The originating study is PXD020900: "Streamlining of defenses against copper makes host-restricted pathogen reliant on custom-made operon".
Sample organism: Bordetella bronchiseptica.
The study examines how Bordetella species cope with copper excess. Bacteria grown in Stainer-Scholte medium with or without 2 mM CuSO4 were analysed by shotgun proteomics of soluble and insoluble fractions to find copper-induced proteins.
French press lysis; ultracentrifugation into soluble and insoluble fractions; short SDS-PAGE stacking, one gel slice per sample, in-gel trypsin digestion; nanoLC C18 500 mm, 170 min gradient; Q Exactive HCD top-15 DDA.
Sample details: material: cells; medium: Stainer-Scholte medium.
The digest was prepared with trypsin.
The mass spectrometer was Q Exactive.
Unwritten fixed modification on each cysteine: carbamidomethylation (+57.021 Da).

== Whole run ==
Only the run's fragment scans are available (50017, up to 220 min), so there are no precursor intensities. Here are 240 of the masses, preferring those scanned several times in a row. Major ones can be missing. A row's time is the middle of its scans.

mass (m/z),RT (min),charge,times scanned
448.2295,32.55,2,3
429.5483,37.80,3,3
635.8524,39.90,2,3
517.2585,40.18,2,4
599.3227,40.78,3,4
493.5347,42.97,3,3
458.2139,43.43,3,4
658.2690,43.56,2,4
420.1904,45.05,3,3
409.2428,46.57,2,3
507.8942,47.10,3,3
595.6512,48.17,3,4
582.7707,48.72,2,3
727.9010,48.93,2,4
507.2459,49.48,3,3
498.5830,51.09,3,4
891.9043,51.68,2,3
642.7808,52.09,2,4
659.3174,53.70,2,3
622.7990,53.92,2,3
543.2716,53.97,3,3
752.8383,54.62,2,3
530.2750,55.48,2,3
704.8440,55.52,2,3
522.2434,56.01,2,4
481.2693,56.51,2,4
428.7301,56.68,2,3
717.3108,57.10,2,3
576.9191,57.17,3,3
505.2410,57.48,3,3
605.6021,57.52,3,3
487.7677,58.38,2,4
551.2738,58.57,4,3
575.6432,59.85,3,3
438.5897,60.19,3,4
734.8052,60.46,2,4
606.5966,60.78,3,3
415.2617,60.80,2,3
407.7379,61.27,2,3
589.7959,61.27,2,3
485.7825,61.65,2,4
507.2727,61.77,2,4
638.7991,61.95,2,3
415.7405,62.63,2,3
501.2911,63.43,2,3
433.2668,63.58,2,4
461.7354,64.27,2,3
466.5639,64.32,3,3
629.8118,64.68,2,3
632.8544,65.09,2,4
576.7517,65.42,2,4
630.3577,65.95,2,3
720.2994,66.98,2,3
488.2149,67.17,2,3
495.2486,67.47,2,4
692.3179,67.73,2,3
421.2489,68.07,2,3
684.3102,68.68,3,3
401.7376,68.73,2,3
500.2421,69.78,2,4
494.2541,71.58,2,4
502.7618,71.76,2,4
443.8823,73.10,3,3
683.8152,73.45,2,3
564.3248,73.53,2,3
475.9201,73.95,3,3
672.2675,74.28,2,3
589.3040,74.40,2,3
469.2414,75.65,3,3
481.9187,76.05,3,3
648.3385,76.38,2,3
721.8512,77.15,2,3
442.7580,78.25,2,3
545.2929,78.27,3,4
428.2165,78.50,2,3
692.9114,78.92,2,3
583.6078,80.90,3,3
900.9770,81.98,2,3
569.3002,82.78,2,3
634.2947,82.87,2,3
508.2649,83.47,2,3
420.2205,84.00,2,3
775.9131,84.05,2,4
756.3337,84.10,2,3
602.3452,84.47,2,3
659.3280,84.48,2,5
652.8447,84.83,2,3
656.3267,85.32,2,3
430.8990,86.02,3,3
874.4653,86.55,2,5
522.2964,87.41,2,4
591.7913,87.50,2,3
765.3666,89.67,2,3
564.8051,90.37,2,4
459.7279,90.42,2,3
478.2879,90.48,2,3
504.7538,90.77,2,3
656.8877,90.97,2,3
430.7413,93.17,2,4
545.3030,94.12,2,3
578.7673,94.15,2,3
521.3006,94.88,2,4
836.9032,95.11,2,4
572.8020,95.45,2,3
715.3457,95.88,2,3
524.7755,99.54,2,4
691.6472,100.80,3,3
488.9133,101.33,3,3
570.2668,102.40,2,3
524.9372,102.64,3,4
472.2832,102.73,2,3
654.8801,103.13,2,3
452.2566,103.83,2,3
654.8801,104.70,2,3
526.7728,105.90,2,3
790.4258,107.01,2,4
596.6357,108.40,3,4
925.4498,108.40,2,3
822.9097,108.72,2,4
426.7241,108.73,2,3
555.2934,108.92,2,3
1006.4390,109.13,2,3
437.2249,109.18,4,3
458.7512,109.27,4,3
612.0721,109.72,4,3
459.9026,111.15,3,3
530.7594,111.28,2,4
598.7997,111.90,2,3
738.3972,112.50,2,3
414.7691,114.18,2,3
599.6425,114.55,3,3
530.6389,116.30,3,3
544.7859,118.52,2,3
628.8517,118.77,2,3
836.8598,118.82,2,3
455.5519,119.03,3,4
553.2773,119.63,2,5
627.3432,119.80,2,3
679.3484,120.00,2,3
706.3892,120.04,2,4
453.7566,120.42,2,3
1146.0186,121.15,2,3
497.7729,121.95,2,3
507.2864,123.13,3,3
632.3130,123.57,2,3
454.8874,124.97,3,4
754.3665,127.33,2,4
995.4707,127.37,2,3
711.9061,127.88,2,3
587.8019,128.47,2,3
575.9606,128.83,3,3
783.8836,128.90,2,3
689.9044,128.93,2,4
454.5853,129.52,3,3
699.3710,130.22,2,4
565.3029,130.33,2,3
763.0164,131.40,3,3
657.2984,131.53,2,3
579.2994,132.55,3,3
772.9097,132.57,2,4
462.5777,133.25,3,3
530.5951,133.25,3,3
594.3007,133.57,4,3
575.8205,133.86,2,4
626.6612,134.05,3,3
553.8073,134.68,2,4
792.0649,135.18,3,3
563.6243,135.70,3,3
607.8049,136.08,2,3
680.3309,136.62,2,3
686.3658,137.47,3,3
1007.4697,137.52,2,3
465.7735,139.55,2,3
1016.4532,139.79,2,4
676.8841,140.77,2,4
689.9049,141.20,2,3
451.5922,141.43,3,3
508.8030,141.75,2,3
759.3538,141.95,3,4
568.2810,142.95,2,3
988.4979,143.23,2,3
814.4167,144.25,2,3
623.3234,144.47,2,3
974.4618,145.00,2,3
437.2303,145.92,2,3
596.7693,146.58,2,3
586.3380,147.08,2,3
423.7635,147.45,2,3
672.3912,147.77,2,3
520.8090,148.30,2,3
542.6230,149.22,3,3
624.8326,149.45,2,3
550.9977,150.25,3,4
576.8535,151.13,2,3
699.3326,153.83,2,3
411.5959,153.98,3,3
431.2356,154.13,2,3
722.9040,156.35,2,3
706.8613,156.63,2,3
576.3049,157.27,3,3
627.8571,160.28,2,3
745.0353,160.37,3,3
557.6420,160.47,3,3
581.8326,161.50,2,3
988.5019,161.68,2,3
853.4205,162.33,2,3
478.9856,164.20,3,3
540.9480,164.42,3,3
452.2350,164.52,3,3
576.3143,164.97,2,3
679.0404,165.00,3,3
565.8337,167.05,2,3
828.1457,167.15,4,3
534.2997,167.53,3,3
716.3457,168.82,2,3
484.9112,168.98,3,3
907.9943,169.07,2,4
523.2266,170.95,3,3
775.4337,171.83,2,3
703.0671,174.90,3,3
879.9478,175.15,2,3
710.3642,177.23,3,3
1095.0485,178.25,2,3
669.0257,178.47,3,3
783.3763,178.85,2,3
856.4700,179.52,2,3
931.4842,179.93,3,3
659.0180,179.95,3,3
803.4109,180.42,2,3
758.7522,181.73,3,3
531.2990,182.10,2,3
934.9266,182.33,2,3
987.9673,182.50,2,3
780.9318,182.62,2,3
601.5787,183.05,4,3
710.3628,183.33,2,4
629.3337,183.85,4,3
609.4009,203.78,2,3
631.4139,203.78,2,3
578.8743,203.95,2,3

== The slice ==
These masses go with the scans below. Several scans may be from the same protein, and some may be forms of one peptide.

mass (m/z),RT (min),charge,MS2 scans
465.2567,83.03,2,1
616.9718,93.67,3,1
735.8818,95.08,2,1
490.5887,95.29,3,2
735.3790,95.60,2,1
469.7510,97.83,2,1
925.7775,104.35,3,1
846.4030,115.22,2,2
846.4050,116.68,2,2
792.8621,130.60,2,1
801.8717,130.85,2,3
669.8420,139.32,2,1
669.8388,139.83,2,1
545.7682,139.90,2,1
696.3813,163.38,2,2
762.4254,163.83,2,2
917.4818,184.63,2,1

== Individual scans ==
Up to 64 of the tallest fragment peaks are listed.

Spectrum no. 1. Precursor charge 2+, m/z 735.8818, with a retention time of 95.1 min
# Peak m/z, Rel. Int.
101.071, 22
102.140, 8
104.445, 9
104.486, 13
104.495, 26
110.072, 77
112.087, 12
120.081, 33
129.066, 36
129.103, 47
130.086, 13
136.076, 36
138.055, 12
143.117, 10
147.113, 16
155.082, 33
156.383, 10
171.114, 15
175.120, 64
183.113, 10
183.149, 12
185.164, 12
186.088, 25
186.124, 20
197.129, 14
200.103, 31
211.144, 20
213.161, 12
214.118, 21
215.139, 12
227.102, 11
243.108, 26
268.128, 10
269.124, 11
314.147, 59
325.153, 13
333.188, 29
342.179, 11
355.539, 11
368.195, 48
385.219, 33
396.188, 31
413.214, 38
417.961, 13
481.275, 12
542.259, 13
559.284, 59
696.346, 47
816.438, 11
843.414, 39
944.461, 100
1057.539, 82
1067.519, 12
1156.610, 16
Match: AGANVITFHPEASR as its M+1 isotope
ID confidence: secure, 99%
Competing matches: none
Fragment matches: y1 = 175.120 | y3 = 333.188 | y5 = 559.284 | y6 = 696.346 | y7 = 843.414 | y8 = 944.461 | y9 = 1057.539 | y10 = 1156.610 | b2 = 129.066 | b3 = 200.103 | b4 = 314.147 | b5 = 413.214 | y5-17 = 542.259 | b5-17 = 396.188 | a2 = 101.071 | a5 = 385.219 | int. VI-28 = 185.164 | int. AN = 186.088 | int. NV-28 = 186.124 | int. IT-18 = 197.129 | int. VI = 213.161 | int. NV = 214.118 | int. IT = 215.139 | int. PE = 227.102 | int. GAN = 243.108 | int. GANV = 342.179 | imm H = 110.072 | imm R-17 = 112.087 | imm F = 120.081

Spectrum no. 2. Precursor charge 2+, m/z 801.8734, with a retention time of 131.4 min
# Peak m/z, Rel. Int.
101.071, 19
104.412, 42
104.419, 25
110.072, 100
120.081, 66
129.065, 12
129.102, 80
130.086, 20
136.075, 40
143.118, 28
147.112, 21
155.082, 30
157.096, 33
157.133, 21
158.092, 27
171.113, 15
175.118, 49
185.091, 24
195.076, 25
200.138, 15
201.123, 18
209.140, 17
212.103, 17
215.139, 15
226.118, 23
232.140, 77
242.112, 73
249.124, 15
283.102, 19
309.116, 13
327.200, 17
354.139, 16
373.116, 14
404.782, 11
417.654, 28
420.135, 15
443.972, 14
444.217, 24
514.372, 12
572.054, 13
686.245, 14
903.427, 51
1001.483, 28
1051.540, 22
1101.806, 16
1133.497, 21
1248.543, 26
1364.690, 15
Match: SPGIDTEPNFTPDGR
ID confidence: secure, 99%
Competing matches: none
Fragment matches: y1 = 175.118 | y2 = 232.140 | y4 = 444.217 | y8 = 903.427 | y11 = 1248.543 | b2 = 185.091 | b3 = 242.112 | y1-17 = 158.092 | a2 = 157.096 | imm F = 120.081

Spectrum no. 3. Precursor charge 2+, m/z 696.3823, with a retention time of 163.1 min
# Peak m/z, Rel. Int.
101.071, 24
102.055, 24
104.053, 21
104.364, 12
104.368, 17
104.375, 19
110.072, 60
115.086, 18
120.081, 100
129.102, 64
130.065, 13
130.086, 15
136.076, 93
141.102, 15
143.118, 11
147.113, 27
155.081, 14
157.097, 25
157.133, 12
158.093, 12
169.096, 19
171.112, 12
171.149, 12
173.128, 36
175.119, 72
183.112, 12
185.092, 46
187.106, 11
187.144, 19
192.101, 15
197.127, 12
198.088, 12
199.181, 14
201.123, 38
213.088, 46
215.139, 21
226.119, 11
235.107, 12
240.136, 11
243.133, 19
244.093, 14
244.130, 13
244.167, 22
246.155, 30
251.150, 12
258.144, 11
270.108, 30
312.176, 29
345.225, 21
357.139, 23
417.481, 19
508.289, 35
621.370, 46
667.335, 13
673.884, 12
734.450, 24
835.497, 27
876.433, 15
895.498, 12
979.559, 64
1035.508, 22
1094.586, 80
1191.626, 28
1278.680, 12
Match: ISPDGSTLLYVAR
ID confidence: secure, 99%
Competing matches: none
Fragment matches: y1 = 175.119 | y2 = 246.155 | y3 = 345.225 | y4 = 508.289 | y5 = 621.370 | y6 = 734.450 | y7 = 835.497 | y9 = 979.559 | y10 = 1094.586 | y11 = 1191.626 | y12 = 1278.680 | b2 = 201.123 | y1-17 = 158.093 | b2-18 = 183.112 | a2 = 173.128 | int. PDG = 270.108 | int. SPDG = 357.139 | imm Y = 136.076

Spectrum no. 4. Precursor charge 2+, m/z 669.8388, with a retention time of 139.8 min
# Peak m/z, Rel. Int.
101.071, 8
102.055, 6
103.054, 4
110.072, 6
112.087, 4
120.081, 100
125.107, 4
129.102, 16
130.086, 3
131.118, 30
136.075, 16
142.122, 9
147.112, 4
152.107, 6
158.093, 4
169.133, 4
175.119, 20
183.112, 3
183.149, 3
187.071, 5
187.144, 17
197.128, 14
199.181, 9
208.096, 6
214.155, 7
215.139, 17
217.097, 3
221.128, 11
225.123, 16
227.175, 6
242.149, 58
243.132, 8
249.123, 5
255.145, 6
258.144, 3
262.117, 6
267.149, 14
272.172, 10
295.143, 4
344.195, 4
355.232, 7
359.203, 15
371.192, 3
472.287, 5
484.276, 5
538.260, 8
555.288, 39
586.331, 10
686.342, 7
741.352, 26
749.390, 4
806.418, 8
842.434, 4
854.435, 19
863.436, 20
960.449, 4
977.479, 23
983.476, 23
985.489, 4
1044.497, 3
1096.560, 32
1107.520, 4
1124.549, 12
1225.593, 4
Match: LTFNGGYNISPR
ID confidence: probable, 90%
Competing matches: none
Fragment matches: y1 = 175.119 | y2 = 272.172 | y3 = 359.203 | y4 = 472.287 | y5 = 586.331 | y6 = 749.390 | y7 = 806.418 | y8 = 863.436 | y9 = 977.479 | y10 = 1124.549 | y11 = 1225.593 | b2 = 215.139 | y1-17 = 158.093 | y2-17 = 255.145 | y9-17 = 960.449 | y10-17 = 1107.520 | b2-18 = 197.128 | b3-18 = 344.195 | a2 = 187.144 | int. TF-28 = 221.128 | int. TF = 249.123 | int. FN = 262.117 | imm R-17 = 112.087 | imm F = 120.081 | imm Y = 136.075
Probably mixed in: LQIELGEPGPER, charge 2, m/z 669.36; its peaks: b2 = 242.149 | b3 = 355.232 | b4 = 484.276 | y5 = 555.288 | y7 = 741.352 | y8 = 854.435 | y9 = 983.476 | y10 = 1096.560

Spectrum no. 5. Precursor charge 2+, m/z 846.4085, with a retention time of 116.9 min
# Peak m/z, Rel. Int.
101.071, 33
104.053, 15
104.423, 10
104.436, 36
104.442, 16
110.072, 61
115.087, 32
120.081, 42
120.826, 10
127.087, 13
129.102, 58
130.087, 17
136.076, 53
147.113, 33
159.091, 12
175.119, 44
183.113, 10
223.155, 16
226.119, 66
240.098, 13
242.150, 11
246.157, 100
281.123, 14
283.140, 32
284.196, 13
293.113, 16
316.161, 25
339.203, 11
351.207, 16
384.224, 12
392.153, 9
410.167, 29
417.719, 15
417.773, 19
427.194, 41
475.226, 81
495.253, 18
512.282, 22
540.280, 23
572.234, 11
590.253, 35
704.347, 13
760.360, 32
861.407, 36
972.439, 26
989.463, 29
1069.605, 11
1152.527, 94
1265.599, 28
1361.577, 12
Match: SGGPQIYQTGLDGGDAR
ID confidence: probable, 90%
Competing matches: none
Fragment matches: y1 = 175.119 | y2 = 246.157 | y5 = 475.226 | y6 = 590.253 | y8 = 760.360 | y9 = 861.407 | y11 = 1152.527 | b5 = 427.194 | b6 = 540.280 | b10 = 989.463 | b4-18 = 281.123 | b5-17 = 410.167 | b10-17 = 972.439 | a6 = 512.282 | int. PQ = 226.119 | int. QI = 242.150 | int. GPQ = 283.140 | int. PQI = 339.203 | imm Q = 101.071 | imm Y = 136.076

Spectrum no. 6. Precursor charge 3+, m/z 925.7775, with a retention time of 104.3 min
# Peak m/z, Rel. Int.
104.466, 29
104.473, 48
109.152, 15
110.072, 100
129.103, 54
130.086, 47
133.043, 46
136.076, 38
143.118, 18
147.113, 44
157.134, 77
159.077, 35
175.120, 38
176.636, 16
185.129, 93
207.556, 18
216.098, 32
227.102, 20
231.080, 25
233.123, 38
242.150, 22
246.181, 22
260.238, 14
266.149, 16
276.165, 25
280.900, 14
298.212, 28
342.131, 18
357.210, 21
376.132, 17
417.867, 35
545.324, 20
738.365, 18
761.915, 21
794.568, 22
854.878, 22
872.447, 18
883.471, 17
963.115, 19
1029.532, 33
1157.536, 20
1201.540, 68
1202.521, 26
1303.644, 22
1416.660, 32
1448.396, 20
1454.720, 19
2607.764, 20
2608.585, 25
Match: no confident match

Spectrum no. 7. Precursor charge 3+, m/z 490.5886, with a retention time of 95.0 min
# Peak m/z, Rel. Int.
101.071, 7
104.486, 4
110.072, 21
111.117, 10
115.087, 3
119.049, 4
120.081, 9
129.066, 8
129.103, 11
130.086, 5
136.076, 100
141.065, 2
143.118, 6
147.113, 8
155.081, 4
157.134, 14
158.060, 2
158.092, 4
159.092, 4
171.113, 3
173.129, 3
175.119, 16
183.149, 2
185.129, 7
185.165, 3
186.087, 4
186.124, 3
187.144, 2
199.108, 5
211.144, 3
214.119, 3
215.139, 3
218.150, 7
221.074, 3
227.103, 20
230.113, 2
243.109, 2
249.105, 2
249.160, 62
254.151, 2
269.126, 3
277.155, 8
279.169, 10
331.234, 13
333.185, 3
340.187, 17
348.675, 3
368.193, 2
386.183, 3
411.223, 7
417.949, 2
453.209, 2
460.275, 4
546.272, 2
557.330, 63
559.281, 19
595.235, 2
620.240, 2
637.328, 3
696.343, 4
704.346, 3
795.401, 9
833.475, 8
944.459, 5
Match: AGANVITFHPEASR
ID confidence: probable, 90%
Competing matches: none
Fragment matches: y1 = 175.119 | y3 = 333.185 | y5 = 559.281 | y6 = 696.343 | y6(2+) = 348.675 | y8 = 944.459 | b2 = 129.066 | y1-17 = 158.092 | a2 = 101.071 | imm H = 110.072 | imm F = 120.081

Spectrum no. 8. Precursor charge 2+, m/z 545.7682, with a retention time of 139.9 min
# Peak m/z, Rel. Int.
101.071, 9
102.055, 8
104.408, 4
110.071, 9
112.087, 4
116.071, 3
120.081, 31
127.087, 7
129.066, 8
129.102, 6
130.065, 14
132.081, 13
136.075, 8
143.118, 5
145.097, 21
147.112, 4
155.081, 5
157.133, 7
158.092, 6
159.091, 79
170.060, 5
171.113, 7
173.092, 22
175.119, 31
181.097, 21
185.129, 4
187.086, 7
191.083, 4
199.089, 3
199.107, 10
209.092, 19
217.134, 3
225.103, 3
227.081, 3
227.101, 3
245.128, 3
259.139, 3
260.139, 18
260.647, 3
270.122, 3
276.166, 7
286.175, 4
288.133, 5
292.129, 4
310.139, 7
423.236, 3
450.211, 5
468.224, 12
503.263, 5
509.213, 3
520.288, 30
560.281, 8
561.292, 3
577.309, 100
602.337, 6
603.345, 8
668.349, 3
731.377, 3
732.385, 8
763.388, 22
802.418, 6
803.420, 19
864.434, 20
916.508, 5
Match: EPTWGPFTR
ID confidence: secure, 99%
Competing matches: none
Fragment matches: y1 = 175.119 | y2 = 276.166 | y3 = 423.236 | y4 = 520.288 | y4(2+) = 260.647 | y5 = 577.309 | y6 = 763.388 | y7 = 864.434 | b2 = 227.101 | y1-17 = 158.092 | y2-17 = 259.139 | y4-17 = 503.263 | y5-17 = 560.281 | b2-18 = 209.092 | b3-18 = 310.139 | a1 = 102.055 | a2 = 199.107 | int. GP-28 = 127.087 | int. GP = 155.081 | int. PF-28 = 217.134 | int. PF = 245.128 | int. TW-28 = 260.139 | int. TW-18 = 270.122 | int. TW = 288.133 | imm R-17 = 112.087 | imm F = 120.081 | imm W = 159.091

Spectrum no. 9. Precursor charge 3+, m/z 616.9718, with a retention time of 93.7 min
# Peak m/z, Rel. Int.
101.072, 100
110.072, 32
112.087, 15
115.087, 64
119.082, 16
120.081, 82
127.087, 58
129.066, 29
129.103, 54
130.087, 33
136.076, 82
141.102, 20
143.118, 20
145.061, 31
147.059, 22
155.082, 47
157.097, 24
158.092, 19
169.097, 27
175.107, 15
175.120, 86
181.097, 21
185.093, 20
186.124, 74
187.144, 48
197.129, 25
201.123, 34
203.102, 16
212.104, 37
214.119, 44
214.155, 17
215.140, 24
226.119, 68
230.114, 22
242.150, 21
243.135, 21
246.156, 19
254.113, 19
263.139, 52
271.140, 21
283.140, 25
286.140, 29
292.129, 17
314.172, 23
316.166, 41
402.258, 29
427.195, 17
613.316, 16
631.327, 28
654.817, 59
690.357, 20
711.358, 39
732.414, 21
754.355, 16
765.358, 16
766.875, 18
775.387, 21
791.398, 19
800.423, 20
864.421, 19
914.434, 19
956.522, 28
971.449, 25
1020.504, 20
Match: SGGPQIYQTGLDGGDARR as its M+1 isotope
ID confidence: probable, 90%
Competing matches: none
Fragment matches: y1 = 175.120 | y3 = 402.258 | y6 = 631.327 | y6(2+) = 316.166 | y12(2+) = 654.817 | y13(2+) = 711.358 | y14(2+) = 775.387 | b2 = 145.061 | b5 = 427.195 | y1-17 = 158.092 | y6-18 = 613.316 | y14-17(2+) = 766.875 | b9-18 = 914.434 | b10-18 = 971.449 | int. GGP = 212.104 | int. GPQ = 283.140 | int. GLD = 286.140 | imm Q = 101.072 | imm R-17 = 112.087 | imm Y = 136.076

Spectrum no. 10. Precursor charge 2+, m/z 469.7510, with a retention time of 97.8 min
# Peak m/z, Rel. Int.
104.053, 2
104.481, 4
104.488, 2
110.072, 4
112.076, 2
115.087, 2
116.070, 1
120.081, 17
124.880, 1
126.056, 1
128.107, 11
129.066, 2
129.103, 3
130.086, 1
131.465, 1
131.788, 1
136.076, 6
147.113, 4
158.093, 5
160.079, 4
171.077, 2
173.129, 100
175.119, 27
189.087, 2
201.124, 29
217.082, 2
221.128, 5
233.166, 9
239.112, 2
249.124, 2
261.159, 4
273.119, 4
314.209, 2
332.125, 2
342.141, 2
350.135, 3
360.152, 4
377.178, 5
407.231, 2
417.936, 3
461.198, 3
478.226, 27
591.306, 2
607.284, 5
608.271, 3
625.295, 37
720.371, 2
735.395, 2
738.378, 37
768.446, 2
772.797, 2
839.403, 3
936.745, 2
Match: SIIFTSDR
ID confidence: secure, 99%
Competing matches: none
Fragment matches: y1 = 175.119 | y3 = 377.178 | y4 = 478.226 | y5 = 625.295 | y6 = 738.378 | b2 = 201.124 | b3 = 314.209 | y1-17 = 158.093 | y2-17 = 273.119 | y3-17 = 360.152 | y4-17 = 461.198 | y5-18 = 607.284 | y5-17 = 608.271 | y6-18 = 720.371 | a2 = 173.129 | int. TS-18 = 171.077 | int. TS = 189.087 | int. FT-28 = 221.128 | int. IF-28 = 233.166 | int. FT = 249.124 | int. IF = 261.159 | imm F = 120.081

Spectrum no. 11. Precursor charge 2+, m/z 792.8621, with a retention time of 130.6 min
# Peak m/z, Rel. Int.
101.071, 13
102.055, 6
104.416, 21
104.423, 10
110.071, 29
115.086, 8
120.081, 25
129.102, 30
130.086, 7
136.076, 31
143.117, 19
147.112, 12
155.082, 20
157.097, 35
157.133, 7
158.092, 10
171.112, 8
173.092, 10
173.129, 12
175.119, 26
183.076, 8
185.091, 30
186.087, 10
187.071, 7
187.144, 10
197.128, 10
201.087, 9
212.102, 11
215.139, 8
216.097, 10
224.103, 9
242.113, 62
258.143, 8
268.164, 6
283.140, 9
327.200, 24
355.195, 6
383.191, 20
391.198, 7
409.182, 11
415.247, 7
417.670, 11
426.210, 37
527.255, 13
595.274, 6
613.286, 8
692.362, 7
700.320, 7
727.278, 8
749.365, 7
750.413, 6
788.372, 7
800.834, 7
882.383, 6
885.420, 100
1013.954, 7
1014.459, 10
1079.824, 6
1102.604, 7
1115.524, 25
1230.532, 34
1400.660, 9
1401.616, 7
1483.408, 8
Compared with scan 2, the neutral mass is about 18.02 Da lighter. The peaks in common include scan 2's b2, b3 and y1. Shifted by that mass: scan 2's y8 to 885.420, y11 to 1230.532.
Match: SPGIDTEPNFTPD[Dehydrated]GR
ID confidence: probable, 85%
Competing matches: none
Fragment matches: y1 = 175.119 | y4 = 426.210 | y5 = 527.255 | y7 = 788.372 | y8 = 885.420 | y9 = 1014.459 | y10 = 1115.524 | y11 = 1230.532 | y13 = 1400.660 | y14(2+) = 749.365 | b2 = 185.091 | b3 = 242.113 | b4 = 355.195 | b7 = 700.320 | y1-17 = 158.092 | y4-17 = 409.182 | b3-18 = 224.103 | a2 = 157.097 | a4 = 327.200 | int. GI-28 = 143.117 | int. PG = 155.082 | int. GI = 171.112 | int. PN = 212.102 | int. PGI = 268.164 | int. PGID = 383.191 | int. PGIDTE = 613.286 | imm E = 102.055 | imm F = 120.081

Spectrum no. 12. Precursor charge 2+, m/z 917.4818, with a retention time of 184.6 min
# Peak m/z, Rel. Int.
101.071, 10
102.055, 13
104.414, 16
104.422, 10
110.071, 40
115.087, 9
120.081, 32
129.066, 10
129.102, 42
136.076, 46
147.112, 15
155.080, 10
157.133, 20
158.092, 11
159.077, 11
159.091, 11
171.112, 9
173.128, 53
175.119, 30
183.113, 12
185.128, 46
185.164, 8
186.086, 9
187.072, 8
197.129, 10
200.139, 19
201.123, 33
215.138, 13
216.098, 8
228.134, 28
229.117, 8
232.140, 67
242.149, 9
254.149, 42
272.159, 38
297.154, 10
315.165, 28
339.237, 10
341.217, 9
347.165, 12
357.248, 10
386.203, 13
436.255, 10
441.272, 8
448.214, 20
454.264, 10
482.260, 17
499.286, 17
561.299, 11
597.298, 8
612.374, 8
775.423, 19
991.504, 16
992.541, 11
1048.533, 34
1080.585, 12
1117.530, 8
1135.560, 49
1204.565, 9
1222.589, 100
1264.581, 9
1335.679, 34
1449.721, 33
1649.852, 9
Match: IASLNLSSGSETLLTDGR
ID confidence: secure, 99%
Competing matches: none
Fragment matches: y1 = 175.119 | y2 = 232.140 | y3 = 347.165 | y4 = 448.214 | y5 = 561.299 | y7 = 775.423 | y9 = 991.504 | y10 = 1048.533 | y11 = 1135.560 | y12 = 1222.589 | y13 = 1335.679 | y14 = 1449.721 | y16 = 1649.852 | b2 = 185.128 | b3 = 272.159 | b5 = 499.286 | b6 = 612.374 | y1-17 = 158.092 | y11-18 = 1117.530 | y12-18 = 1204.565 | b3-18 = 254.149 | b5-17 = 482.260 | a2 = 157.133 | int. AS = 159.077 | int. SL-28 = 173.128 | int. SL-18 = 183.113 | int. TL-18 = 197.129 | int. LN-28 = 200.139 | int. SL = 201.123 | int. TL = 215.138 | int. LN = 228.134 | int. SLN-18 = 297.154 | int. SLN = 315.165 | int. LNL = 341.217 | int. ASLN = 386.203 | imm E = 102.055

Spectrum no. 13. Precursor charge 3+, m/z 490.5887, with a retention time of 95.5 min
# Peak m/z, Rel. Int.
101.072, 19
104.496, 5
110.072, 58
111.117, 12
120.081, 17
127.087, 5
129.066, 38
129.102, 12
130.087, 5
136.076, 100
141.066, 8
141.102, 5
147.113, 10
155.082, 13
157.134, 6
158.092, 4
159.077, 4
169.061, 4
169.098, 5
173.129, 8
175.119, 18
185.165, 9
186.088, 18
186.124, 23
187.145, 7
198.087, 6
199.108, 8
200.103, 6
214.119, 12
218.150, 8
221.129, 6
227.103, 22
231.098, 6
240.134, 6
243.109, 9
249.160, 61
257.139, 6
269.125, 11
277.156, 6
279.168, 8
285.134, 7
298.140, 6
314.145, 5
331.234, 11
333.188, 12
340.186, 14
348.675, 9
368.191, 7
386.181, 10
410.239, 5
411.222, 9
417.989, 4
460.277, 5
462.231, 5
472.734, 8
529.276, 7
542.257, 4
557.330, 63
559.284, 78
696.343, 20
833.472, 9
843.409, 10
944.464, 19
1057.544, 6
Same precursor as scan 7. The peaks in common include scan 7's b2, y1, y3, y5, y6, y6(2+) and y8.
Match: AGANVITFHPEASR
ID confidence: secure, 99%
Competing matches: none
Fragment matches: y1 = 175.119 | y3 = 333.188 | y4 = 462.231 | y5 = 559.284 | y6 = 696.343 | y6(2+) = 348.675 | y7 = 843.409 | y8 = 944.464 | y8(2+) = 472.734 | y9 = 1057.544 | y9(2+) = 529.276 | b2 = 129.066 | b3 = 200.103 | b4 = 314.145 | y1-17 = 158.092 | y5-17 = 542.257 | a2 = 101.072 | int. GAN = 243.109 | int. PEA = 298.140 | int. TFH = 386.181 | imm H = 110.072 | imm F = 120.081

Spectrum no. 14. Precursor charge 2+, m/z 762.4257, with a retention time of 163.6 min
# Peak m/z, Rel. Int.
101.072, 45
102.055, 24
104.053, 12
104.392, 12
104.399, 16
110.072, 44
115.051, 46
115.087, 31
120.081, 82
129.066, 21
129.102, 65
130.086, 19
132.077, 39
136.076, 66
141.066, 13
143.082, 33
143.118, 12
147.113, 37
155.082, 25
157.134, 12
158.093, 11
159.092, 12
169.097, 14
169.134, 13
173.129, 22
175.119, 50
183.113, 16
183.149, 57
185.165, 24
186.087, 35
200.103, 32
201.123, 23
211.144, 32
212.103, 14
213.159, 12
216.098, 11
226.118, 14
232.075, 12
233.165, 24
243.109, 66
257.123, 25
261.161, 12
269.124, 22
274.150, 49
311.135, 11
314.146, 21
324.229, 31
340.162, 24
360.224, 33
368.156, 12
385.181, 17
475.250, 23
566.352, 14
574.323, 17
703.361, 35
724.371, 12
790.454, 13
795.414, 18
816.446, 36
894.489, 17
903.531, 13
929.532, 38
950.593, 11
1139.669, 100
Match: AAGGQPILLEVDGGVK
ID confidence: secure, 99%
Competing matches: none
Fragment matches: y1 = 147.113 | y4 = 360.224 | y5 = 475.250 | y6 = 574.323 | y7 = 703.361 | y8 = 816.446 | y9 = 929.532 | y11 = 1139.669 | b2 = 143.082 | b3 = 200.103 | b4 = 257.123 | b5 = 385.181 | y1-18 = 129.102 | y1-17 = 130.086 | b5-17 = 368.156 | a2 = 115.087 | int. AGG = 186.087 | int. GGQ = 243.109 | int. AGGQ = 314.146 | int. PIL = 324.229 | int. GGQP = 340.162 | int. PILLE = 566.352 | imm Q = 101.072 | imm E = 102.055

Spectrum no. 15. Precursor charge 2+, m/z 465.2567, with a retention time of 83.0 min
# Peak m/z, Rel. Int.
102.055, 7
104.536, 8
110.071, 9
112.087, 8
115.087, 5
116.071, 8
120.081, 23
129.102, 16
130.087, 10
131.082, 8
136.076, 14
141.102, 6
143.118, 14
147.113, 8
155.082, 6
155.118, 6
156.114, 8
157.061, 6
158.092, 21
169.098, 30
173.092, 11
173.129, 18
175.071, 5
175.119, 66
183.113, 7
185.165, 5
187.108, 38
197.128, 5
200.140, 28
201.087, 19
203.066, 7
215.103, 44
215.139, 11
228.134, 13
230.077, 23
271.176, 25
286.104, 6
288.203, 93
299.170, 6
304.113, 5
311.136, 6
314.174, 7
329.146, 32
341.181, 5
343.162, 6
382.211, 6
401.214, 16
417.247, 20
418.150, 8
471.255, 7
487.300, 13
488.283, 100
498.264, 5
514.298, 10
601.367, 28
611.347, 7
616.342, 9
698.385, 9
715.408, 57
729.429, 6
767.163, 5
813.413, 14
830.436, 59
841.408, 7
Match: VDNIAEIR
ID confidence: secure, 99%
Competing matches: none
Fragment matches: y1 = 175.119 | y2 = 288.203 | y3 = 417.247 | y4 = 488.283 | y5 = 601.367 | y6 = 715.408 | y7 = 830.436 | b2 = 215.103 | b3 = 329.146 | y1-17 = 158.092 | y2-17 = 271.176 | y4-17 = 471.255 | y6-17 = 698.385 | y7-17 = 813.413 | b3-18 = 311.136 | a2 = 187.108 | int. AE-28 = 173.092 | int. NI-28 = 200.140 | int. AE = 201.087 | int. NI = 228.134 | int. DN = 230.077 | int. NIA = 299.170 | int. IAE = 314.174 | int. DNI = 343.162 | imm E = 102.055 | imm R-17 = 112.087

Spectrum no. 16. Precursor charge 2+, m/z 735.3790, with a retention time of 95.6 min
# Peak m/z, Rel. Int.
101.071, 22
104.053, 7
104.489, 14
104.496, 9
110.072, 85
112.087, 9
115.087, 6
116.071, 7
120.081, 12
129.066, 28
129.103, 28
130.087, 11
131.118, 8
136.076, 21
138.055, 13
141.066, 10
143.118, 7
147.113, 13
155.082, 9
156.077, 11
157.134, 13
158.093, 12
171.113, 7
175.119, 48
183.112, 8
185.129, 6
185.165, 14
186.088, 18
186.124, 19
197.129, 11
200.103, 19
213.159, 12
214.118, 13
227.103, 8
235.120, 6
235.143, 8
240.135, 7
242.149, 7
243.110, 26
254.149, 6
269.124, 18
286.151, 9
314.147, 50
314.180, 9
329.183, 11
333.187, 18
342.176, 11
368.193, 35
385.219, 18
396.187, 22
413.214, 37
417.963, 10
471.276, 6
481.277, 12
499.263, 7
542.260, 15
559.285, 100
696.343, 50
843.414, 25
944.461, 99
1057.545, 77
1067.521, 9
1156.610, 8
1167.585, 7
Same neutral mass as scan 7, at another charge. Shared peaks include that scan's b2, y1, y3, y5, y6 and y8.
Match: AGANVITFHPEASR
ID confidence: secure, 99%
Competing matches: none
Fragment matches: y1 = 175.119 | y3 = 333.187 | y5 = 559.285 | y6 = 696.343 | y7 = 843.414 | y8 = 944.461 | y9 = 1057.545 | y10 = 1156.610 | b2 = 129.066 | b3 = 200.103 | b4 = 314.147 | b5 = 413.214 | y1-17 = 158.093 | y5-17 = 542.260 | b5-17 = 396.187 | a2 = 101.071 | a4 = 286.151 | a5 = 385.219 | int. VI-28 = 185.165 | int. AN = 186.088 | int. NV-28 = 186.124 | int. VI = 213.159 | int. NV = 214.118 | int. PE = 227.103 | int. HP = 235.120 | int. GAN = 243.110 | int. GANV = 342.176 | int. ITFH = 499.263 | imm H = 110.072 | imm R-17 = 112.087 | imm F = 120.081

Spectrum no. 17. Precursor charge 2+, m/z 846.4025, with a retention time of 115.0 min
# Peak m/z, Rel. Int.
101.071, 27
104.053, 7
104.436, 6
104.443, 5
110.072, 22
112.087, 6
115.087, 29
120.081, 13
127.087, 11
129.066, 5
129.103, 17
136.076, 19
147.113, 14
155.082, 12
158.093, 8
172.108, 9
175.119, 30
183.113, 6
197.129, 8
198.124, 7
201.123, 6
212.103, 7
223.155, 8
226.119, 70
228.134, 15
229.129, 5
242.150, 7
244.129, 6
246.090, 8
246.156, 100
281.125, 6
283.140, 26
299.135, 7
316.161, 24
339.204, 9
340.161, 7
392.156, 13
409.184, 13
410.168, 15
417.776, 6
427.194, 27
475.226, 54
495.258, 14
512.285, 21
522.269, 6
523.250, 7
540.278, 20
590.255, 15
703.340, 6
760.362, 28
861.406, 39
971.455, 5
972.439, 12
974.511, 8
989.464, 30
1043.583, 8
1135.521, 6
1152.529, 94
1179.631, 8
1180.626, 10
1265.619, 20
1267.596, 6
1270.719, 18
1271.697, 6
Same precursor as scan 5, but 2 min earlier. Shared peaks include scan 5's b10, y1, y2, y5, y6, y8, y9 and y11.
Match: SGGPQIYQTGLDGGDAR
ID confidence: secure, 99%
Competing matches: none
Fragment matches: y1 = 175.119 | y2 = 246.156 | y5 = 475.226 | y6 = 590.255 | y8 = 760.362 | y9 = 861.406 | y11 = 1152.529 | y12 = 1265.619 | b4 = 299.135 | b5 = 427.194 | b6 = 540.278 | b7 = 703.340 | b10 = 989.464 | y1-17 = 158.093 | y2-17 = 229.129 | b4-18 = 281.125 | b5-18 = 409.184 | b5-17 = 410.168 | b6-18 = 522.269 | b6-17 = 523.250 | b10-18 = 971.455 | b10-17 = 972.439 | a6 = 512.285 | int. GP-28 = 127.087 | int. GP = 155.082 | int. PQ-28 = 198.124 | int. GGP = 212.103 | int. PQ = 226.119 | int. QI = 242.150 | int. GPQ = 283.140 | int. PQI = 339.204 | int. GGPQ = 340.161 | imm Q = 101.071 | imm R-17 = 112.087 | imm Y = 136.076

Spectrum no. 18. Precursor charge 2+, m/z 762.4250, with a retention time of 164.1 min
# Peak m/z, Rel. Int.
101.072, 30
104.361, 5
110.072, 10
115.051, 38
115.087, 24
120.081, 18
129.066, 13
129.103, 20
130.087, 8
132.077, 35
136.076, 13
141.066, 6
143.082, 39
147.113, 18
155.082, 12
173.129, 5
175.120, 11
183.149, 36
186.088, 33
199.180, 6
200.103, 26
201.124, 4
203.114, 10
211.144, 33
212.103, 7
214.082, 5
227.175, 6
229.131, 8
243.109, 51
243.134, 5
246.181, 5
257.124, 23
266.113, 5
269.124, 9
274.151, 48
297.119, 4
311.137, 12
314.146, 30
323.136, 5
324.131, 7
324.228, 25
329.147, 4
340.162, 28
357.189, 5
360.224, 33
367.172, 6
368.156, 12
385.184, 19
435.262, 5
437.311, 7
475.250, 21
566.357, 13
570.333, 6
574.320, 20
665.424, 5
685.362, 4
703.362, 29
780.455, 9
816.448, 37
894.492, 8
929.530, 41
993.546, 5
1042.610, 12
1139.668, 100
The same precursor as scan 14. The peaks in common include that scan's y1, y4, y5, y6, y7, y8, y9 and y11.
Match: AAGGQPILLEVDGGVK
ID confidence: secure, 99%
Competing matches: none
Fragment matches: y1 = 147.113 | y2 = 246.181 | y4 = 360.224 | y5 = 475.250 | y6 = 574.320 | y7 = 703.362 | y8 = 816.448 | y9 = 929.530 | y10 = 1042.610 | y11 = 1139.668 | y11(2+) = 570.333 | b2 = 143.082 | b3 = 200.103 | b4 = 257.124 | b5 = 385.184 | y1-18 = 129.103 | y1-17 = 130.087 | b5-18 = 367.172 | b5-17 = 368.156 | a2 = 115.087 | a4 = 229.131 | a5 = 357.189 | int. GG = 115.051 | int. AG = 129.066 | int. PI-28 = 183.149 | int. GQ = 186.088 | int. IL-28 = 199.180 | int. PI = 211.144 | int. IL = 227.175 | int. GGQ = 243.109 | int. LE = 243.134 | int. AGGQ = 314.146 | int. PIL = 324.228 | int. VDGG = 329.147 | int. GGQP = 340.162 | int. PILL = 437.311 | int. PILLE = 566.357 | int. PILLEV = 665.424 | imm Q = 101.072

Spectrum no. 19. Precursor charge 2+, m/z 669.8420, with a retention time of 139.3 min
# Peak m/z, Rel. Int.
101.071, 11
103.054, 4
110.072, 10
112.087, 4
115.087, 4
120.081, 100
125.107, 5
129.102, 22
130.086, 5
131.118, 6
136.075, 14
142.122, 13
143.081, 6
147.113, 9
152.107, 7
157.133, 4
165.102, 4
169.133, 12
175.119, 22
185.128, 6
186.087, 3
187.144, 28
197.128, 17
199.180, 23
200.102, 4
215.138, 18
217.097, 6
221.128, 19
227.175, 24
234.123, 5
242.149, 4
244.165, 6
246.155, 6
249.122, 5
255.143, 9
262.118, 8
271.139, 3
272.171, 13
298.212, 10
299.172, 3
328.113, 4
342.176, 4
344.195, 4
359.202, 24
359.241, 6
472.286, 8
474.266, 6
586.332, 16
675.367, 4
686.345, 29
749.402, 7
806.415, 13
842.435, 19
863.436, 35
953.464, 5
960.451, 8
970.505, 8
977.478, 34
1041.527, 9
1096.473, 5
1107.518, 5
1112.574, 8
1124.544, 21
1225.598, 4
The same precursor as scan 4. Shared peaks include that scan's y3, y4, y5, y7, y8, y9, y10 and y11.
Match: LTFNGGYNISPR
ID confidence: secure, 99%
Competing matches: none
Fragment matches: y1 = 175.119 | y2 = 272.171 | y3 = 359.202 | y4 = 472.286 | y5 = 586.332 | y7 = 806.415 | y8 = 863.436 | y9 = 977.478 | y10 = 1124.544 | y11 = 1225.598 | b2 = 215.138 | y2-17 = 255.143 | y3-17 = 342.176 | y9-17 = 960.451 | y10-17 = 1107.518 | b2-18 = 197.128 | b3-18 = 344.195 | a2 = 187.144 | int. TF-28 = 221.128 | int. FN-28 = 234.123 | int. TF = 249.122 | int. FN = 262.118 | imm R-17 = 112.087 | imm F = 120.081 | imm Y = 136.075
Probably mixed in: LLAAQGVPDDIAR, charge 2, m/z 669.87; its peaks: b2 = 227.175 | y2 = 246.155 | b3 = 298.212 | y3 = 359.241 | y4 = 474.266 | y6 = 686.345 | y8 = 842.435 | y10 = 1041.527 | y11 = 1112.574

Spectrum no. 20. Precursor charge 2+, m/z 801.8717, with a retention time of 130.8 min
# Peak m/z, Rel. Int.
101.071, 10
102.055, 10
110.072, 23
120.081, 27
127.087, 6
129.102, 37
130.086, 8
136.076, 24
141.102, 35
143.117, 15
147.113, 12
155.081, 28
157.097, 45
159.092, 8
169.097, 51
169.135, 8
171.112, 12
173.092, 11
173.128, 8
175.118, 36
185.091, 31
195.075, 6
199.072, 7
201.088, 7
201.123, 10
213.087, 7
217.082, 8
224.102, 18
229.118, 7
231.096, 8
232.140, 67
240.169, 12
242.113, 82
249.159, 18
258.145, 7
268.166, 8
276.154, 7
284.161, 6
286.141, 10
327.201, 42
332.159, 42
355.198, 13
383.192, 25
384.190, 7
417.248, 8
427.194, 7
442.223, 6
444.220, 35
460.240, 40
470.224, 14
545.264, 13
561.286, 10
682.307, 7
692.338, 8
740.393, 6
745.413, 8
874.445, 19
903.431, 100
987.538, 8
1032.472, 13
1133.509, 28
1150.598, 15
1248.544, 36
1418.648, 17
Same precursor as scan 2. Recurring here: scan 2's b2, b3, y1, y2, y4, y8 and y11.
Match: SPGIDTEPNFTPDGR
ID confidence: secure, 99%
Competing matches: none
Fragment matches: y1 = 175.118 | y2 = 232.140 | y4 = 444.220 | y5 = 545.264 | y6 = 692.338 | y8 = 903.431 | y9 = 1032.472 | y10 = 1133.509 | y11 = 1248.544 | y13 = 1418.648 | b2 = 185.091 | b3 = 242.113 | b4 = 355.198 | b5 = 470.224 | y4-17 = 427.194 | b3-18 = 224.102 | b7-18 = 682.307 | a2 = 157.097 | a4 = 327.201 | int. PG-28 = 127.087 | int. GI-28 = 143.117 | int. PG = 155.081 | int. GI = 171.112 | int. DT-18 = 199.072 | int. ID-28 = 201.123 | int. PD = 213.087 | int. DT = 217.082 | int. ID = 229.118 | int. TE = 231.096 | int. PGI = 268.166 | int. GID = 286.141 | int. PGID = 383.192 | imm E = 102.055 | imm F = 120.081

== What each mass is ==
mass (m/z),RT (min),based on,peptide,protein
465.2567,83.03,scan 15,VDNIAEIR,rpe
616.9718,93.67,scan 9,SGGPQIYQTGLDGGDARR as its M+1 isotope,tolB
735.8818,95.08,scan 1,AGANVITFHPEASR as its M+1 isotope,rpe
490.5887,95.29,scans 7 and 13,AGANVITFHPEASR,rpe
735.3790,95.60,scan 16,AGANVITFHPEASR,rpe
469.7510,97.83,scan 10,SIIFTSDR,tolB
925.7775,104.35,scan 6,unlabelled,-
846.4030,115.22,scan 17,SGGPQIYQTGLDGGDAR,tolB
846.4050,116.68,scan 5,SGGPQIYQTGLDGGDAR,tolB
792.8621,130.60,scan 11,SPGIDTEPNFTPD[Dehydrated]GR,tolB
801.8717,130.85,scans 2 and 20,SPGIDTEPNFTPDGR,tolB
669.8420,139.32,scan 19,LTFNGGYNISPR,tolB
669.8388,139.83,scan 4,LTFNGGYNISPR,tolB
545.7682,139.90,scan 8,EPTWGPFTR,tolB
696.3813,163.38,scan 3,ISPDGSTLLYVAR,tolB
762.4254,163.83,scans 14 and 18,AAGGQPILLEVDGGVK,rpe
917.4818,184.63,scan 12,IASLNLSSGSETLLTDGR,tolB

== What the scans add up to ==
- Scans 1, 7, 13, 14, 15, 16 and 18: 3 peptides of Ribulose-phosphate 3-epimerase (rpe, A0ABR4RLI6). These scans cover residues 87-100 and 173-196 of its 234 residues.
- Scans 2, 3, 4, 5, 8, 9, 10, 11, 12, 17, 19 and 20: 8 peptides of Tol-Pal system protein TolB (tolB, Q7WFN4). These scans cover residues 296-361, 368-385 and 433-441 of its 441 residues.